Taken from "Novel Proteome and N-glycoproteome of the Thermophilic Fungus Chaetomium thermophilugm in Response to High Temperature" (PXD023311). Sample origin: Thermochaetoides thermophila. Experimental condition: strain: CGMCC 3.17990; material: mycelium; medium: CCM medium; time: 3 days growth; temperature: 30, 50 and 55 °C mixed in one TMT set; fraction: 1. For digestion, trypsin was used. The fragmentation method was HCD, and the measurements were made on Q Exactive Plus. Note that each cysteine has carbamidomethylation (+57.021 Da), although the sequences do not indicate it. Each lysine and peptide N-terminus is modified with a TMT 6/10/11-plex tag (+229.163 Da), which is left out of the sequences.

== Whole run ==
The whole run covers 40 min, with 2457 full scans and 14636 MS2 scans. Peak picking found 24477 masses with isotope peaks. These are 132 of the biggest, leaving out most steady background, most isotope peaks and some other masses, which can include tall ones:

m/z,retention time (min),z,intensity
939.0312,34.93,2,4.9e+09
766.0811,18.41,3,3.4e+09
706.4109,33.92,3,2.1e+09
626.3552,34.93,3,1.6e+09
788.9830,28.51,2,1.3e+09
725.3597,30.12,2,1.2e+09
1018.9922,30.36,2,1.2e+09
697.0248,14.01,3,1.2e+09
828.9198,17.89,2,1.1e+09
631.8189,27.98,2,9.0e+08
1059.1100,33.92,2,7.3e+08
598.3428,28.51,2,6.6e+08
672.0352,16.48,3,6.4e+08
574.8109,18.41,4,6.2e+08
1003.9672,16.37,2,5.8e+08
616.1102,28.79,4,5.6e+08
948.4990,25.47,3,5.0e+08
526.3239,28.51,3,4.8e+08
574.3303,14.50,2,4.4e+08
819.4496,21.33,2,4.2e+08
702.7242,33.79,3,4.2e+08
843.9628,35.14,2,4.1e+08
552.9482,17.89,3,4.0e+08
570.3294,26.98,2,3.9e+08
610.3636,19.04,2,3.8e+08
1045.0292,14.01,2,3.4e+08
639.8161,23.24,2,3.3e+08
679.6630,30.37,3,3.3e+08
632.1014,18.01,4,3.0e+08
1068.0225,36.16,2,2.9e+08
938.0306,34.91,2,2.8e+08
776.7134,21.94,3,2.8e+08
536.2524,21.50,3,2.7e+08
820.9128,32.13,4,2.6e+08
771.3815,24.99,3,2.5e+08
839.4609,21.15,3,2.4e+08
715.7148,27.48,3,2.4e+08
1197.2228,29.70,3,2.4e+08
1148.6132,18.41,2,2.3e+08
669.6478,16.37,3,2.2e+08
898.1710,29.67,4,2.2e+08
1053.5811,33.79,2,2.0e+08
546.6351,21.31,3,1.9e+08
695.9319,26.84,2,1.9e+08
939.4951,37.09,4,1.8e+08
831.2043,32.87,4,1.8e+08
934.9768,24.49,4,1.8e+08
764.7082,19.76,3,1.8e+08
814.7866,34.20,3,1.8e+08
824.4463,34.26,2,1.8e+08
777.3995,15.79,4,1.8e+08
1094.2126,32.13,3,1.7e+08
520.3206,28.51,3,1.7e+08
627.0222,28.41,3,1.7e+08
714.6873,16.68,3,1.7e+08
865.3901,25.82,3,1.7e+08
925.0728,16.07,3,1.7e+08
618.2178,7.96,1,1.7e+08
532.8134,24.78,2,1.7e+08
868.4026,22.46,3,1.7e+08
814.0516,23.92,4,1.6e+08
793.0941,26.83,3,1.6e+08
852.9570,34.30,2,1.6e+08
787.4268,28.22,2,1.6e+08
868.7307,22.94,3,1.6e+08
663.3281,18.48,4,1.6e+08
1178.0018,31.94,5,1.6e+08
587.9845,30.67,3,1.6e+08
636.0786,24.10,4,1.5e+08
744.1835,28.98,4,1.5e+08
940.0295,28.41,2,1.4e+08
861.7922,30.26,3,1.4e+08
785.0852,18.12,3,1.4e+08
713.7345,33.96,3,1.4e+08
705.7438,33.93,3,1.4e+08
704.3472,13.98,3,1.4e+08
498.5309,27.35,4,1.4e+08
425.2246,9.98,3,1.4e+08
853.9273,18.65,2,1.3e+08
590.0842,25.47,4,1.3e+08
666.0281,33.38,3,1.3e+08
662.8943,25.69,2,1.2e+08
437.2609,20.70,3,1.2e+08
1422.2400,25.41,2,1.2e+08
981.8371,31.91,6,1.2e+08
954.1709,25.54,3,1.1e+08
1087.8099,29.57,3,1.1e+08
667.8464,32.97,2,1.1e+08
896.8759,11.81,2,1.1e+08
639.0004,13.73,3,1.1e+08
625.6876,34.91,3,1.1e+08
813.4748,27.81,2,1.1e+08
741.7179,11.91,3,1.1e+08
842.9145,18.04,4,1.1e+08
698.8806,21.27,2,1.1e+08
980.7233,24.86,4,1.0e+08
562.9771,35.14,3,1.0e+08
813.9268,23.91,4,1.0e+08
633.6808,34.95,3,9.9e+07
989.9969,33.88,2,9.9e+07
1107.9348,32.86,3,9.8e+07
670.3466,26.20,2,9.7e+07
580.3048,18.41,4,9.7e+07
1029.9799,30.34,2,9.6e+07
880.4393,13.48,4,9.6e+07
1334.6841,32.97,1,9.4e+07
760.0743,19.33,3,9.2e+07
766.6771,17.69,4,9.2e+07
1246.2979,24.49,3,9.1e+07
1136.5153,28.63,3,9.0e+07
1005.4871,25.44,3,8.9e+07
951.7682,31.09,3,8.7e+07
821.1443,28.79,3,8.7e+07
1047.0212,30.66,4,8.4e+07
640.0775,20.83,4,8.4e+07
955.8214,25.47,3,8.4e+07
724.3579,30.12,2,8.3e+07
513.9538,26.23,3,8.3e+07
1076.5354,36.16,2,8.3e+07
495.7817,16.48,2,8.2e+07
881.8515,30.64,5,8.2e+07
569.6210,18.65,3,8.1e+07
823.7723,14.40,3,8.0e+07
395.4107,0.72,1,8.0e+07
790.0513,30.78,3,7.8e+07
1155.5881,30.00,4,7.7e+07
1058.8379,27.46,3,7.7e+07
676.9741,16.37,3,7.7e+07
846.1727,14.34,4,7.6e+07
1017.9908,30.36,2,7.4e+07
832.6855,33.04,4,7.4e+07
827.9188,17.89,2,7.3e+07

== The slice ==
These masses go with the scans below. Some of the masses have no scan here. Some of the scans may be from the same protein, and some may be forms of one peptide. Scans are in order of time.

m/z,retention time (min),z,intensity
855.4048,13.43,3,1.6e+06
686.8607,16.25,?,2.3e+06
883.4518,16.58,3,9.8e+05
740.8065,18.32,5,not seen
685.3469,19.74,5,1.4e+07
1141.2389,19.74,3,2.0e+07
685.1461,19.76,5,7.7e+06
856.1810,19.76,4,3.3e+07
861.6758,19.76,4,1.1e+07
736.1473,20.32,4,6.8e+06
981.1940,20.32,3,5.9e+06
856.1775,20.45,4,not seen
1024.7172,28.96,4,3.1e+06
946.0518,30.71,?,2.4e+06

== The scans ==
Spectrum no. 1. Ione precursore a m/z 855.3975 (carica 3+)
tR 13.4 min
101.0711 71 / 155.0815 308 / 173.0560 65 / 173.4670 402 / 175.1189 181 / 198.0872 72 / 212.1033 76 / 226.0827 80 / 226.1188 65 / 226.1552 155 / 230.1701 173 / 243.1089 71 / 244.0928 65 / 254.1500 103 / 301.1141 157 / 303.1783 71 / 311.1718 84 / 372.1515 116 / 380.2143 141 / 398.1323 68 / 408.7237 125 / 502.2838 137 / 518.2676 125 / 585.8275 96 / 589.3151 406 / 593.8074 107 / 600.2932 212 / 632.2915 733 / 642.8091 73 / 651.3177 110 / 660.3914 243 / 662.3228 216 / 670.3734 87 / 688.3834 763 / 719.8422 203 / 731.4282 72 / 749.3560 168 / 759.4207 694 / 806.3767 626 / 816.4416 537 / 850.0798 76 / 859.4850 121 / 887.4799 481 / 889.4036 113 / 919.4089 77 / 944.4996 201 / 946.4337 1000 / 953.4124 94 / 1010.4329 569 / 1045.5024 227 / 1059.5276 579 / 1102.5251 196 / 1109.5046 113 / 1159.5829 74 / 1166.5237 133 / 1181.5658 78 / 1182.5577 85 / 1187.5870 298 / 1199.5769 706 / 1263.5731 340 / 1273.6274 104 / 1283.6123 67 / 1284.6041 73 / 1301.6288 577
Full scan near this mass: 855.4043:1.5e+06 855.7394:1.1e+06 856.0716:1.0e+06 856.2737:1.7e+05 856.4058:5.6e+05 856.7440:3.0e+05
Annotation:
- 175.1189: y1+ +R
- 303.1783: y2+ +Q
- 518.2676: y4+ +SQ
- 662.3228: y6+ +GS
- 749.3560: y7+ +S
- 806.3767: y8+ +G
- 953.4124: y9+ +M[Oxidation]
- 1010.4329: y10+ +G
- 1109.5046: y11+ +V
- 1166.5237: y12+ +G
- 1263.5731: y13+ +P
- 632.2915: y13++
- 502.2838: b3+ +TGN
- 589.3151: b4+ +S
- 688.3834: b5+ +V
- 759.4207: b6+ +A
- 816.4416: b7+ +G
- 887.4799: b8+ +A
- 944.4996: b9+ +G
- 1059.5276: b10+ +D
- 1187.5870: b11+ +Q
- 1301.6288: b12+ +N
- 946.4337: y10-CH4SO+
- 1045.5024: y11-CH4SO+
- 1102.5251: y12-CH4SO+
- 1199.5769: y13-CH4SO+
- 600.2932: y13-CH4SO++
- 670.3734: b5-H2O+
- 1283.6123: b12-H2O+
- 1284.6041: b12-NH3+
- 660.3914: a5+
- 731.4282: a6+
- 859.4850: a8+
- 1273.6274: a12+
- 155.0815: PG internal
- 173.0560: GD internal
- 212.1033: NP internal
- 243.1089: QN internal
- 244.0928: DQ internal
- 254.1500: PGV internal
- 301.1141: GDQ internal
- 311.1718: PGVG internal
- 372.1515: AGDQ internal
- 101.0711: Imm-Q
- 230.1701: intact tag
Possible peptides:
* TGNSVAGAGDQNPGVGM[Oxidation]GSGSSQQR (prob. 90%)
Protein: Uncharacterized protein (CTHT_0009510, G0S0C3, Chaetomium thermophilum)

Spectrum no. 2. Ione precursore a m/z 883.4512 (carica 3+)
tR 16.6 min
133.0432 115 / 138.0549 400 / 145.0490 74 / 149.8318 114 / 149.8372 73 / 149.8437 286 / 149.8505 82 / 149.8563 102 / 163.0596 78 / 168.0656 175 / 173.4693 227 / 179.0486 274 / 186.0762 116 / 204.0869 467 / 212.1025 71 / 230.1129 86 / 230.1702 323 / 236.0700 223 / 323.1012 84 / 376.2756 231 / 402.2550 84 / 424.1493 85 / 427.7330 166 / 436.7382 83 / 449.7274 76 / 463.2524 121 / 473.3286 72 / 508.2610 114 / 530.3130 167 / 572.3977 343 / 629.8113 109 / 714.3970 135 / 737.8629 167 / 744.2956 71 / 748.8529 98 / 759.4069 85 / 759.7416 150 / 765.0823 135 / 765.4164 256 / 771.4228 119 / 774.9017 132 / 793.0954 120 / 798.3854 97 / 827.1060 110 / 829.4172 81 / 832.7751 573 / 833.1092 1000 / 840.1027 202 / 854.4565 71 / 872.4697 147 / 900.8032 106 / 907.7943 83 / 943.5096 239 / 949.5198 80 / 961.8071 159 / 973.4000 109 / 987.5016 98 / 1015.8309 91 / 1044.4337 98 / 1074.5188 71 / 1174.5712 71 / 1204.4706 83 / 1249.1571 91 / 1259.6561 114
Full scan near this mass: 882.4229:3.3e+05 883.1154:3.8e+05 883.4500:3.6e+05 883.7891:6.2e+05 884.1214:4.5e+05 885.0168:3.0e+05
Annotation:
- 376.2756: y1+ +K
- 572.3977: y3+ +PV
- 1174.5712: y20++
- 402.2550: b2+ +AT
- 714.3970: b5+ +PTN
- 829.4172: b6+ +D
- 987.5016: b8+ +SA
- 1074.5188: b9+ +S
- 230.1702: intact tag
Possible peptides:
* ATPTNDSASTTAETQNEQPVK (prob. 80%)
Protein: non-specific serine/threonine protein kinase (CTHT_0035130, G0S6P6, Chaetomium thermophilum), if the peptide is right

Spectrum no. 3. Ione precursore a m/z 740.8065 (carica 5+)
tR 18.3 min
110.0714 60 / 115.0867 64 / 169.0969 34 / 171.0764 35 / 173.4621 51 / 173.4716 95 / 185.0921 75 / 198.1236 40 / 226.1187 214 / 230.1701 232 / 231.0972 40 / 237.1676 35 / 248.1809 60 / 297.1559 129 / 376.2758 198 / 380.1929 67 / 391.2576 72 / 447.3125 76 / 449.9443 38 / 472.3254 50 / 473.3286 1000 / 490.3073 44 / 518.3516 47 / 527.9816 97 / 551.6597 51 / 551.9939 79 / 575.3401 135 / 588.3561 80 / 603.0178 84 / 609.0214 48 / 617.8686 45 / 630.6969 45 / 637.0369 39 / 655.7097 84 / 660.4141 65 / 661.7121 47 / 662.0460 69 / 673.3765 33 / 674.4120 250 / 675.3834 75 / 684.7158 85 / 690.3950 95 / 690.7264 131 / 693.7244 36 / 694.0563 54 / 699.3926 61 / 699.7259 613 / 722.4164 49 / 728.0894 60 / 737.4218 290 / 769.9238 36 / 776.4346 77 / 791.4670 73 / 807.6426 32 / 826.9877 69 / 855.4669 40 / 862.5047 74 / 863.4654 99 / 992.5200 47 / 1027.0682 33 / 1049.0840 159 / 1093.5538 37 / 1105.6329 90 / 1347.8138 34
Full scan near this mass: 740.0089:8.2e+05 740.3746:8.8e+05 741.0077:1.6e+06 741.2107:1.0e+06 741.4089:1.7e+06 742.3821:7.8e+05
Annotation:
- 376.2758: y1+ +K
- 473.3286: y2+ +P
- 237.1676: y2++
- 588.3561: y3+ +D
- 675.3834: y4+ +S
- 776.4346: y5+ +T
- 863.4654: y6+ +S
- 1093.5538: y8+ +TE
- 391.2576: b3++ +GHK
- 490.3073: b5++ +PT
- 617.8686: b8++ +PTG
- 1347.8138: b9+ +L
- 674.4120: b9++
- 449.9443: b9+++
- 791.4670: b11++ +PH
- 527.9816: b11+++
- 826.9877: b12++ +A
- 551.6597: b12+++
- 862.5047: b13++ +A
- 575.3401: b13+++
- 609.0214: b14+++ +T
- 661.7121: b16+++ +TG
- 1049.0840: b17++ +N
- 699.7259: b17+++
- 1105.6329: b18++ +I
- 737.4218: b18+++
- 198.1236: PQ-CO internal
- 226.1187: PQ internal
- 231.0972: TE internal
- 297.1559: PQA internal
- 110.0714: Imm-H
- 230.1701: intact tag
- 551.9939: b12+++ isotope
- 662.0460: b16+++ isotope
Possible peptides:
* GHKPTPTGLPHAATTGNIPQATTESTSDPK (prob. 99%)
Protein: PhoD-like phosphatase domain-containing protein (CTHT_0073660, G0SHX0, Chaetomium thermophilum)

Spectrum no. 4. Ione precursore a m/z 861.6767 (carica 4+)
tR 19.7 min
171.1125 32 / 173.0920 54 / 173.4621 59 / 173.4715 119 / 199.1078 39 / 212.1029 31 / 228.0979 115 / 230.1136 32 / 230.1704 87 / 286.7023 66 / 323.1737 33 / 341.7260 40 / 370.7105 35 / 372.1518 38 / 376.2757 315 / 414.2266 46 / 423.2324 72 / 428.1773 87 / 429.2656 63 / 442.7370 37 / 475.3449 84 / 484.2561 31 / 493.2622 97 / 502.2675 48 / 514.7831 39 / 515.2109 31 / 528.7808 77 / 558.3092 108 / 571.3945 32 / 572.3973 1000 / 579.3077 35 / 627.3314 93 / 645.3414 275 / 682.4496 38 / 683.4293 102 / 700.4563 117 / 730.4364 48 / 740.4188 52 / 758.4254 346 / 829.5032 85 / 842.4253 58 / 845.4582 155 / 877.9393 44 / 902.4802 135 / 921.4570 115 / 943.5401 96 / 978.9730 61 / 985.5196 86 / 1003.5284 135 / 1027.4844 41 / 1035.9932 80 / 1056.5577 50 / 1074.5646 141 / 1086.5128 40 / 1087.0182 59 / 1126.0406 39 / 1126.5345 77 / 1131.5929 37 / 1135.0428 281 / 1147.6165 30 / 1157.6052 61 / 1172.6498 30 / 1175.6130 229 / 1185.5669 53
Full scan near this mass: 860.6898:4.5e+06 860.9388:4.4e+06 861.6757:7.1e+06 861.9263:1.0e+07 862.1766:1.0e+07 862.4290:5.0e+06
Annotation:
- 376.2757: y1+ +K
- 475.3449: y2+ +V
- 572.3973: y3+ +P
- 286.7023: y3++
- 700.4563: y4+ +Q
- 829.5032: y5+ +E
- 943.5401: y6+ +N
- 1172.6498: y8+ +TQ
- 842.4253: y13++
- 877.9393: y14++ +A
- 921.4570: y15++ +S
- 978.9730: y16++ +D
- 1035.9932: y17++ +N
- 1086.5128: y18++ +T
- 1135.0428: y19++ +P
- 1185.5669: y20++ +T
- 429.2656: b2+ +AQ
- 558.3092: b3+ +E
- 645.3414: b4+ +S
- 758.4254: b5+ +I
- 845.4582: b6+ +S
- 902.4802: b7+ +G
- 1003.5284: b8+ +T
- 1074.5646: b9+ +A
- 1175.6130: b10+ +T
- 682.4496: y4-H2O+
- 683.4293: y4-NH3+
- 1027.4844: y17-NH3++
- 1126.0406: y19-H2O++
- 1126.5345: y19-NH3++
- 627.3314: b4-H2O+
- 740.4188: b5-H2O+
- 985.5196: b8-H2O+
- 1056.5577: b9-H2O+
- 1157.6052: b10-H2O+
- 1147.6165: a10+
- 171.1125: TP-CO internal
- 173.0920: TA internal
- 199.1078: TP internal
- 212.1029: TQ-H2O internal
- 230.1136: TQ internal
- 372.1518: QNE internal
- 428.1773: PTND internal
- 515.2109: PTNDS internal
- 230.1704: intact tag
- 1087.0182: y18++ isotope
Possible peptides:
* AQESISGTATPTNDSASTTAETQNEQPVK with a sodium ion in place of a proton (+21.982 Da) (unlocalised) (prob. 90%)
Protein: non-specific serine/threonine protein kinase (CTHT_0035130, G0S6P6, Chaetomium thermophilum)

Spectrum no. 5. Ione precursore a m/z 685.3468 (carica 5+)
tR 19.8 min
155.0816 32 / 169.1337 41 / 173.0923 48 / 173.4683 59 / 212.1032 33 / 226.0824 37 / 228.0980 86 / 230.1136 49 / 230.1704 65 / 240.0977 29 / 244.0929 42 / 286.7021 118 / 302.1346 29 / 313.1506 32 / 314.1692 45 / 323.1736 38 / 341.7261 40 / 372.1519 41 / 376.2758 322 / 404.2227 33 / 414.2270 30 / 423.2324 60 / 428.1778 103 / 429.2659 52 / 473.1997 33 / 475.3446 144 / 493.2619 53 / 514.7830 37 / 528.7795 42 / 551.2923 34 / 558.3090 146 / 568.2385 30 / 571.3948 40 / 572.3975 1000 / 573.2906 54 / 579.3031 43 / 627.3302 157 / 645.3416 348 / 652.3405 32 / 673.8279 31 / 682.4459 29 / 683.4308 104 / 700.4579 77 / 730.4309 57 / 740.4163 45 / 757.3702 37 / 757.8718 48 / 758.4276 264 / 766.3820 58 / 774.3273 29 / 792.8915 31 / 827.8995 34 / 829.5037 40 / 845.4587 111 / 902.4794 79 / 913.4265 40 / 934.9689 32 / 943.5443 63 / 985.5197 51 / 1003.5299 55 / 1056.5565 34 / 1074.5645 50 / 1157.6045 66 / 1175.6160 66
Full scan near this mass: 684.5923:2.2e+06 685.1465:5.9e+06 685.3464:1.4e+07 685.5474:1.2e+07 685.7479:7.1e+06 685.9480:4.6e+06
Annotation:
- 376.2758: y1+ +K
- 475.3446: y2+ +V
- 572.3975: y3+ +P
- 286.7021: y3++
- 700.4579: y4+ +Q
- 829.5037: y5+ +E
- 943.5443: y6+ +N
- 429.2659: b2+ +AQ
- 558.3090: b3+ +E
- 645.3416: b4+ +S
- 758.4276: b5+ +I
- 845.4587: b6+ +S
- 902.4794: b7+ +G
- 1003.5299: b8+ +T
- 1074.5645: b9+ +A
- 1175.6160: b10+ +T
- 682.4459: y4-H2O+
- 683.4308: y4-NH3+
- 627.3302: b4-H2O+
- 740.4163: b5-H2O+
- 985.5197: b8-H2O+
- 1056.5565: b9-H2O+
- 1157.6045: b10-H2O+
- 730.4309: a5+
- 155.0816: TA-H2O internal
- 173.0923: TA internal
- 212.1032: TQ-H2O internal
- 226.0824: NE-H2O internal
- 230.1136: TQ internal
- 244.0929: NE internal
- 302.1346: TAE internal
- 313.1506: PTN internal
- 372.1519: QNE internal
- 428.1778: PTND internal
- 473.1997: ETQN internal
- 230.1704: intact tag
Possible peptides:
* AQESISGTATPTNDSASTTAETQNEQPVK isolated at M+1 (prob. 90%)
* AQESISGTATPTN[Deamidated]DSASTTAETQNEQPVK (prob. 5%)
Protein: non-specific serine/threonine protein kinase (CTHT_0035130, G0S6P6, Chaetomium thermophilum)

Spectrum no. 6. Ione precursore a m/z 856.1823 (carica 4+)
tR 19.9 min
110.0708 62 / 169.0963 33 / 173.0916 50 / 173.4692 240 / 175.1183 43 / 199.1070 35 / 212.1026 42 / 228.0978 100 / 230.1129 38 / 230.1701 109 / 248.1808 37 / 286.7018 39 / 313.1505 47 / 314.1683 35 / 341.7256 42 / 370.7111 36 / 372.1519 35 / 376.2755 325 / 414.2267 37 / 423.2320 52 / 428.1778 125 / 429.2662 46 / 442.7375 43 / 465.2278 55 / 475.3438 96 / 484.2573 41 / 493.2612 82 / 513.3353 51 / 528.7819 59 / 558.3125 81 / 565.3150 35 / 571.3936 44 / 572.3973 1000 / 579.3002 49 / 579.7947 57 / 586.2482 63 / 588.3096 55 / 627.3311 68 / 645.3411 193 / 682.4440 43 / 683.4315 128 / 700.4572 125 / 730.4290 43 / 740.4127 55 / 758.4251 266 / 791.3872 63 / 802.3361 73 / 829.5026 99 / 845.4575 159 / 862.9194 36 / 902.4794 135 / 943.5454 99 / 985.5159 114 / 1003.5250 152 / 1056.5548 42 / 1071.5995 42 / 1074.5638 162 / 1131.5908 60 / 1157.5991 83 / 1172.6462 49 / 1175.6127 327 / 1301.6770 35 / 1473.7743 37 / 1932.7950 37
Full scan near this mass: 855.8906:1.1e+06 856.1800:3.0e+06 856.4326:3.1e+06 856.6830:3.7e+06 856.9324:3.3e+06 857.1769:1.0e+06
Against scan 4, this peptide measures about 21.98 Da lighter. Shared peaks include scan 4's y1+, y2+, y3+, y3++, y4+, y5+, y6+ and y8+.
Annotation:
- 376.2755: y1+ +K
- 475.3438: y2+ +V
- 572.3973: y3+ +P
- 286.7018: y3++
- 700.4572: y4+ +Q
- 829.5026: y5+ +E
- 943.5454: y6+ +N
- 1071.5995: y7+ +Q
- 1172.6462: y8+ +T
- 1473.7743: y11+ +TAE
- 429.2662: b2+ +AQ
- 558.3125: b3+ +E
- 645.3411: b4+ +S
- 758.4251: b5+ +I
- 845.4575: b6+ +S
- 902.4794: b7+ +G
- 1003.5250: b8+ +T
- 1074.5638: b9+ +A
- 1175.6127: b10+ +T
- 682.4440: y4-H2O+
- 683.4315: y4-NH3+
- 627.3311: b4-H2O+
- 740.4127: b5-H2O+
- 985.5159: b8-H2O+
- 1056.5548: b9-H2O+
- 1157.5991: b10-H2O+
- 730.4290: a5+
- 173.0916: TA internal
- 199.1070: TP internal
- 212.1026: TQ-H2O internal
- 230.1129: TQ internal
- 313.1505: PTN internal
- 372.1519: QNE internal
- 428.1778: PTND internal
- 586.2482: PTNDSA internal
- 230.1701: intact tag
Possible peptides:
* AQESISGTATPTNDSASTTAETQNEQPVK (prob. 99%)
Protein: non-specific serine/threonine protein kinase (CTHT_0035130, G0S6P6, Chaetomium thermophilum)

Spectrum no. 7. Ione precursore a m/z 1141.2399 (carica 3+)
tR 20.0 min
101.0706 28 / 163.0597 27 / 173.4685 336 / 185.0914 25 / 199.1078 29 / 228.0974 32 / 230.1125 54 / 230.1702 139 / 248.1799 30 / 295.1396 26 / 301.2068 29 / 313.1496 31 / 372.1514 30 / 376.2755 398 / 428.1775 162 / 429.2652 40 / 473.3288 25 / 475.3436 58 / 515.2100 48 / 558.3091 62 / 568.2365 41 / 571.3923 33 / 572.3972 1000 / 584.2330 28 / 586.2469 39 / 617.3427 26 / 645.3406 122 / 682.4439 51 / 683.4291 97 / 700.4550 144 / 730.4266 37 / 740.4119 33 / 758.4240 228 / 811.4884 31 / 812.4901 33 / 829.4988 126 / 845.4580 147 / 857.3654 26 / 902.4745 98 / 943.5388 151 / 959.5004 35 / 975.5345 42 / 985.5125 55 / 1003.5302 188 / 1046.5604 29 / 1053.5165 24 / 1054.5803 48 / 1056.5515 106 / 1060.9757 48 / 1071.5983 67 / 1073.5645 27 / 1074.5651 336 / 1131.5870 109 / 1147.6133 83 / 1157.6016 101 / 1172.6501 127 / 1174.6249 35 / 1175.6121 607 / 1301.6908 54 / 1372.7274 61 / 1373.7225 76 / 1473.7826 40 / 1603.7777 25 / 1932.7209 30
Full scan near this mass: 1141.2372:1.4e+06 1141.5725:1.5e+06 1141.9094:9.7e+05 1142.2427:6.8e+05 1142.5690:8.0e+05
Same neutral mass as scan 6, in a different charge state and at about the same time. Shared peaks include scan 6's y2+, y3+, y4+, y5+, y6+, y7+, y8+ and y11+.
Annotation:
- 376.2755: y1+ +K
- 475.3436: y2+ +V
- 572.3972: y3+ +P
- 700.4550: y4+ +Q
- 829.4988: y5+ +E
- 943.5388: y6+ +N
- 1071.5983: y7+ +Q
- 1172.6501: y8+ +T
- 1301.6908: y9+ +E
- 1372.7274: y10+ +A
- 1473.7826: y11+ +T
- 301.2068: b1+ +A
- 429.2652: b2+ +Q
- 558.3091: b3+ +E
- 645.3406: b4+ +S
- 758.4240: b5+ +I
- 845.4580: b6+ +S
- 902.4745: b7+ +G
- 1003.5302: b8+ +T
- 1074.5651: b9+ +A
- 1175.6121: b10+ +T
- 1373.7225: b12+ +PT
- 682.4439: y4-H2O+
- 683.4291: y4-NH3+
- 811.4884: y5-H2O+
- 1054.5803: y7-NH3+
- 740.4119: b5-H2O+
- 985.5125: b8-H2O+
- 1056.5515: b9-H2O+
- 1157.6016: b10-H2O+
- 617.3427: a4+
- 730.4266: a5+
- 975.5345: a8+
- 1147.6133: a10+
- 199.1078: TP internal
- 230.1125: TQ internal
- 295.1396: PTN-H2O internal
- 313.1496: PTN internal
- 372.1514: QNE internal
- 428.1775: PTND internal
- 515.2100: PTNDS internal
- 586.2469: PTNDSA internal
- 101.0706: Imm-Q
- 230.1702: intact tag
Possible peptides:
* AQESISGTATPTNDSASTTAETQNEQPVK (prob. 99%)
Protein: non-specific serine/threonine protein kinase (CTHT_0035130, G0S6P6, Chaetomium thermophilum)

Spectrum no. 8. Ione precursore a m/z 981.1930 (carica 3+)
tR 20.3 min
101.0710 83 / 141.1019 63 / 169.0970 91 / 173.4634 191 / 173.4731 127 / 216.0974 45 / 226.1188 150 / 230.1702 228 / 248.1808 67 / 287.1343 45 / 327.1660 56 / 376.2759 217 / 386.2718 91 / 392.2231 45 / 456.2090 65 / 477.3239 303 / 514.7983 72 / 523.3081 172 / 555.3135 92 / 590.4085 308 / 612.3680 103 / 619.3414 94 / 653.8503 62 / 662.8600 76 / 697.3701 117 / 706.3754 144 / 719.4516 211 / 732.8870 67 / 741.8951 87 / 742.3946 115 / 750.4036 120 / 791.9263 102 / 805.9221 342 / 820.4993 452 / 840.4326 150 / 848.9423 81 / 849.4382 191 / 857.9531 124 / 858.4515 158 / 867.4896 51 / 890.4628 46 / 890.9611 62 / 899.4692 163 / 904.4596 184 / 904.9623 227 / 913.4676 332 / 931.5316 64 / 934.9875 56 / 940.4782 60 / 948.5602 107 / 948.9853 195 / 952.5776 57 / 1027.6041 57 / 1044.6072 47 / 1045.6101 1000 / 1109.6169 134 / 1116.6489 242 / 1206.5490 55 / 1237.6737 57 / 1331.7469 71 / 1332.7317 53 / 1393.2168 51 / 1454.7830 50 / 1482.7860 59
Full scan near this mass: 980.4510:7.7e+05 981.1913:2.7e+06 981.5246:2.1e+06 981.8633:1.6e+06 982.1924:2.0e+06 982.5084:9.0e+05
Annotation:
- 376.2759: y1+ +K
- 477.3239: y2+ +T
- 590.4085: y3+ +L
- 719.4516: y4+ +E
- 820.4993: y5+ +T
- 948.5602: y6+ +Q
- 1045.6101: y7+ +P
- 523.3081: y7++
- 1116.6489: y8+ +A
- 1331.7469: y10+ +SQ
- 386.2718: b1+ +R
- 612.3680: b3+ +PE
- 867.4896: b6+ +PSA
- 1109.6169: b8+ +IE
- 555.3135: b8++
- 1237.6737: b9+ +Q
- 619.3414: b9++
- 662.8600: b10++ +S
- 706.3754: b11++ +S
- 1482.7860: b12+ +A
- 741.8951: b12++
- 805.9221: b13++ +Q
- 849.4382: b14++ +S
- 913.4676: b15++ +Q
- 948.9853: b16++ +A
- 931.5316: y6-NH3+
- 1027.6041: y7-H2O+
- 514.7983: y7-NH3++
- 653.8503: b10-H2O++
- 697.3701: b11-H2O++
- 732.8870: b12-H2O++
- 840.4326: b14-H2O++
- 904.4596: b15-H2O++
- 904.9623: b15-NH3++
- 940.4782: b16-NH3++
- 1454.7830: a12+
- 141.1019: AP-CO internal
- 169.0970: AP internal
- 216.0974: QS internal
- 226.1188: PQ internal
- 287.1343: SAQ internal
- 327.1660: PQT internal
- 456.2090: PQTE internal
- 101.0710: Imm-Q
- 230.1702: intact tag
- 742.3946: b12++ isotope
Possible peptides:
* RPEPSAIEQSSAQSQAPQTELTK (prob. 99%)
Protein: Uncharacterized protein (CTHT_0026960, G0S6V0, Chaetomium thermophilum)

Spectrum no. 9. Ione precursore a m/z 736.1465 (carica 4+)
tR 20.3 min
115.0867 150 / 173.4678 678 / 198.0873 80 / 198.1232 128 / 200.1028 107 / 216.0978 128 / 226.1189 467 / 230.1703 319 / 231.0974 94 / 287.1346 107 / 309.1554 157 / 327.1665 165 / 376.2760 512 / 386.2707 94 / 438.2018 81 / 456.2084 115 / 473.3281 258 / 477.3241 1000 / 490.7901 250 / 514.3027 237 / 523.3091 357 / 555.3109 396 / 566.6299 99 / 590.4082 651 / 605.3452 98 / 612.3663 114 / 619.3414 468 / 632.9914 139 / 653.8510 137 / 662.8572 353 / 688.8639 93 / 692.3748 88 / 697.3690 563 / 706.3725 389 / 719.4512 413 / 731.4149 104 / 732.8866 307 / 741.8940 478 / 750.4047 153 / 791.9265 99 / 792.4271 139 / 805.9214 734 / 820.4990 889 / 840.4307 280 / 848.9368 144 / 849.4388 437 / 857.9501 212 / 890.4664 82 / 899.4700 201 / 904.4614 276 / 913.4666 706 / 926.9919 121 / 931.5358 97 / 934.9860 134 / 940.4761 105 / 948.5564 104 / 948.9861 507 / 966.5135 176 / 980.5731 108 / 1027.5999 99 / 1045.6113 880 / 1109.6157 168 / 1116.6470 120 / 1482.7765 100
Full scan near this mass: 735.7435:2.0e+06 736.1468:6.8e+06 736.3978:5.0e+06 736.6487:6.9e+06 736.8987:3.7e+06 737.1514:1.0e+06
The same neutral mass as scan 8, at another charge and at about the same time. The peaks in common include scan 8's y2+, y3+, y4+, y5+, y6+, y7+, y7++ and y8+.
Annotation:
- 376.2760: y1+ +K
- 477.3241: y2+ +T
- 590.4082: y3+ +L
- 719.4512: y4+ +E
- 820.4990: y5+ +T
- 948.5564: y6+ +Q
- 1045.6113: y7+ +P
- 523.3091: y7++
- 1116.6470: y8+ +A
- 386.2707: b1+ +R
- 612.3663: b3+ +PE
- 980.5731: b7+
- 490.7901: b7++
- 1109.6157: b8+ +E
- 555.3109: b8++
- 619.3414: b9++ +Q
- 662.8572: b10++ +S
- 706.3725: b11++ +S
- 1482.7765: b12+ +A
- 741.8940: b12++
- 805.9214: b13++ +Q
- 849.4388: b14++ +S
- 913.4666: b15++ +Q
- 948.9861: b16++ +A
- 931.5358: y6-NH3+
- 1027.5999: y7-H2O+
- 514.3027: y7-H2O++
- 653.8510: b10-H2O++
- 697.3690: b11-H2O++
- 732.8866: b12-H2O++
- 840.4307: b14-H2O++
- 904.4614: b15-H2O++
- 940.4761: b16-NH3++
- 198.0873: QS-H2O internal
- 198.1232: PQ-CO internal
- 200.1028: AQ internal
- 216.0978: QS internal
- 226.1189: PQ internal
- 231.0974: TE internal
- 287.1346: SAQ internal
- 309.1554: PQT-H2O internal
- 327.1665: PQT internal
- 456.2084: PQTE internal
- 230.1703: intact tag
Possible peptides:
* RPEPSAIEQSSAQSQAPQTELTK (prob. 99%)
Protein: Uncharacterized protein (CTHT_0026960, G0S6V0, Chaetomium thermophilum)

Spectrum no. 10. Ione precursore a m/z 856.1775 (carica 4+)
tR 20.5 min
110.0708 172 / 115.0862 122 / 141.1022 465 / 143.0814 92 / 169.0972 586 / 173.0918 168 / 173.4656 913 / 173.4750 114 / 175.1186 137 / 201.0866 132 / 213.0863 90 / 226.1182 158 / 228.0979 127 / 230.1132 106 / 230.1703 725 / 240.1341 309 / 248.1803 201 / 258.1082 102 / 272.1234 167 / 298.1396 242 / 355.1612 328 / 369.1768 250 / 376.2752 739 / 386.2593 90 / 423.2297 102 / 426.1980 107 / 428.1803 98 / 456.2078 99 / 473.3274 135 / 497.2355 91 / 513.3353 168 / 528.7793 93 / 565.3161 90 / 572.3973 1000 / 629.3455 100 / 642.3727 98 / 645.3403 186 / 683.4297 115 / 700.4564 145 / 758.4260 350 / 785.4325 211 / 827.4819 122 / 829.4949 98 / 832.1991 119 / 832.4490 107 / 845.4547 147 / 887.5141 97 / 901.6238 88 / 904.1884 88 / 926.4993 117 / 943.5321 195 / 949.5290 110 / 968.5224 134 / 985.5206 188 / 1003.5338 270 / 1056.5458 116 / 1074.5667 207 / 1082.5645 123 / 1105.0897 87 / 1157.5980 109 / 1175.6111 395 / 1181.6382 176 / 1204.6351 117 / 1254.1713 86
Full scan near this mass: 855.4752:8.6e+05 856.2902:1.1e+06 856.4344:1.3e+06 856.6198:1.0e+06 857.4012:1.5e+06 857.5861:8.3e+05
Same neutral mass as scan 7, at another charge and at about the same time. The peaks in common include scan 7's b8+, b9+, b10+, y1+, y3+, y4+, y5+ and y6+.
Annotation:
- 376.2752: y1+ +K
- 572.3973: y3+ +PV
- 700.4564: y4+ +Q
- 829.4949: y5+ +E
- 943.5321: y6+ +N
- 645.3403: b4+
- 758.4260: b5+ +I
- 845.4547: b6+ +S
- 1003.5338: b8+ +GT
- 1074.5667: b9+ +A
- 1175.6111: b10+ +T
- 683.4297: y4-NH3+
- 985.5206: b8-H2O+
- 1056.5458: b9-H2O+
- 1157.5980: b10-H2O+
- 230.1132: GTA internal
- 355.1612: EQP internal
- 428.1803: PTND internal
- 230.1703: intact tag
Possible peptides:
* AQESISGTATPTNDSASTTAETQNEQPVK (prob. 90%)
Protein: non-specific serine/threonine protein kinase (CTHT_0035130, G0S6P6, Chaetomium thermophilum)

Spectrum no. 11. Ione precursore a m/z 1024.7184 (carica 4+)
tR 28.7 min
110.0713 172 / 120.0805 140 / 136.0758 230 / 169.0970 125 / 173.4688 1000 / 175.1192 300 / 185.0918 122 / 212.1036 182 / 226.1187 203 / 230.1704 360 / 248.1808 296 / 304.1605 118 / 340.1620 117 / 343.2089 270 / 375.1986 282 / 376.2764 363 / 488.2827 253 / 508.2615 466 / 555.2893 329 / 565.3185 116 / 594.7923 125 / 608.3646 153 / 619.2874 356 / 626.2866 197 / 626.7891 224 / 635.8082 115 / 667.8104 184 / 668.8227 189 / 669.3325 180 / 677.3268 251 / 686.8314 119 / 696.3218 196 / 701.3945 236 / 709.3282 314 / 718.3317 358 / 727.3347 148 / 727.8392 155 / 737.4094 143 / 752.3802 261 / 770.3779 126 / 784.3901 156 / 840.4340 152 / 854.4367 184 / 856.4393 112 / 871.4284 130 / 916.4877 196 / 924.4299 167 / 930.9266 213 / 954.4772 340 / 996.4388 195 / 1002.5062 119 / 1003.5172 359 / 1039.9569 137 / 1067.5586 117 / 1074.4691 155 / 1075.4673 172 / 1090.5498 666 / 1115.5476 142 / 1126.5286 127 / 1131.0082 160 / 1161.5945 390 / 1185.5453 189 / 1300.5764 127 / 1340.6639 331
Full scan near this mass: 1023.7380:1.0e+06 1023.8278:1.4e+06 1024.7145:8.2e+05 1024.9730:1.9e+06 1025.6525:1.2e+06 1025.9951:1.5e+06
Annotation:
- 175.1192: y1+ +R
- 304.1605: y2+ +E
- 375.1986: y3+ +A
- 488.2827: y4+ +L
- 701.3945: y6+ +NV
- 916.4877: y8+ +SQ
- 1003.5172: y9+ +S
- 1090.5498: y10+ +S
- 1161.5945: y11+ +A
- 508.2615: b2+ +YD
- 752.3802: b4+ +PF
- 924.4299: b6+ +GD
- 930.9266: b16++
- 996.4388: b17++ +M
- 1039.9569: b18++ +S
- 770.3779: y15-H2O++
- 1074.4691: b19-H2O++
- 1131.0082: b20-H2O++
- 340.1620: PNQ internal
- 110.0713: Imm-H
- 120.0805: Imm-F
- 136.0758: Imm-Y
- 230.1704: intact tag
Possible peptides:
* YDPFGDQNAAAAGSHEMSSLGN[Deamidated]SGPNQASSSQNVLAER isolated at M+1 (prob. 45%)
* YDPFGDQNAAAAGSHEMSSLGNSGPN[Deamidated]QASSSQNVLAER isolated at M+1 (prob. 20%)
* YDPFGDQNAAAAGSHEMSSLGN[Deamidated]SGPN[Deamidated]QASSSQNVLAER (prob. 10%)
* YDPFGDQNAAAAGSHEMSSLGN[Deamidated]SGPNQ[Deamidated]ASSSQNVLAER (prob. 5%)
Protein: t-SNARE coiled-coil homology domain-containing protein (CTHT_0048070, G0SAW9, Chaetomium thermophilum)

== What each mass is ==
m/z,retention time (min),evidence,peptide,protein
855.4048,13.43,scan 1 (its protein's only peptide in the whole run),TGNSVAGAGDQNPGVGM[Oxidation]GSGSSQQR,Uncharacterized protein (G0S0C3) (rests on one peptide)
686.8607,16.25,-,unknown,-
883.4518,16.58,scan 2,ATPTNDSASTTAETQNEQPVK (uncertain),"non-specific serine/threonine protein kinase (G0S6P6), if the peptide is right"
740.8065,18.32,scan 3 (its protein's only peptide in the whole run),GHKPTPTGLPHAATTGNIPQATTESTSDPK,PhoD-like phosphatase domain-containing protein (G0SHX0) (rests on one peptide)
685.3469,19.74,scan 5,AQESISGTATPTNDSASTTAETQNEQPVK isolated at M+1,non-specific serine/threonine protein kinase (G0S6P6)
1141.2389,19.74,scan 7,AQESISGTATPTNDSASTTAETQNEQPVK,non-specific serine/threonine protein kinase (G0S6P6)
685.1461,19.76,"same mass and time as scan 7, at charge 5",AQESISGTATPTNDSASTTAETQNEQPVK,non-specific serine/threonine protein kinase (G0S6P6)
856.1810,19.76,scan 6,AQESISGTATPTNDSASTTAETQNEQPVK,non-specific serine/threonine protein kinase (G0S6P6)
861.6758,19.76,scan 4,"AQESISGTATPTNDSASTTAETQNEQPVK plus a sodium ion in place of a proton (+21.982 Da), site not determined",non-specific serine/threonine protein kinase (G0S6P6)
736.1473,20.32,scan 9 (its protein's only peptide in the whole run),RPEPSAIEQSSAQSQAPQTELTK,Uncharacterized protein (G0S6V0) (rests on one peptide)
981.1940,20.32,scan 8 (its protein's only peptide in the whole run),RPEPSAIEQSSAQSQAPQTELTK,Uncharacterized protein (G0S6V0) (rests on one peptide)
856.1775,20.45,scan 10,AQESISGTATPTNDSASTTAETQNEQPVK,non-specific serine/threonine protein kinase (G0S6P6)
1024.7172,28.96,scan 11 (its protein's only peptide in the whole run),YDPFGDQNAAAAGSHEMSSLGN[Deamidated]SGPNQASSSQNVLAER isolated at M+1 (modification uncertain),t-SNARE coiled-coil homology domain-containing protein (G0SAW9) (rests on one peptide)
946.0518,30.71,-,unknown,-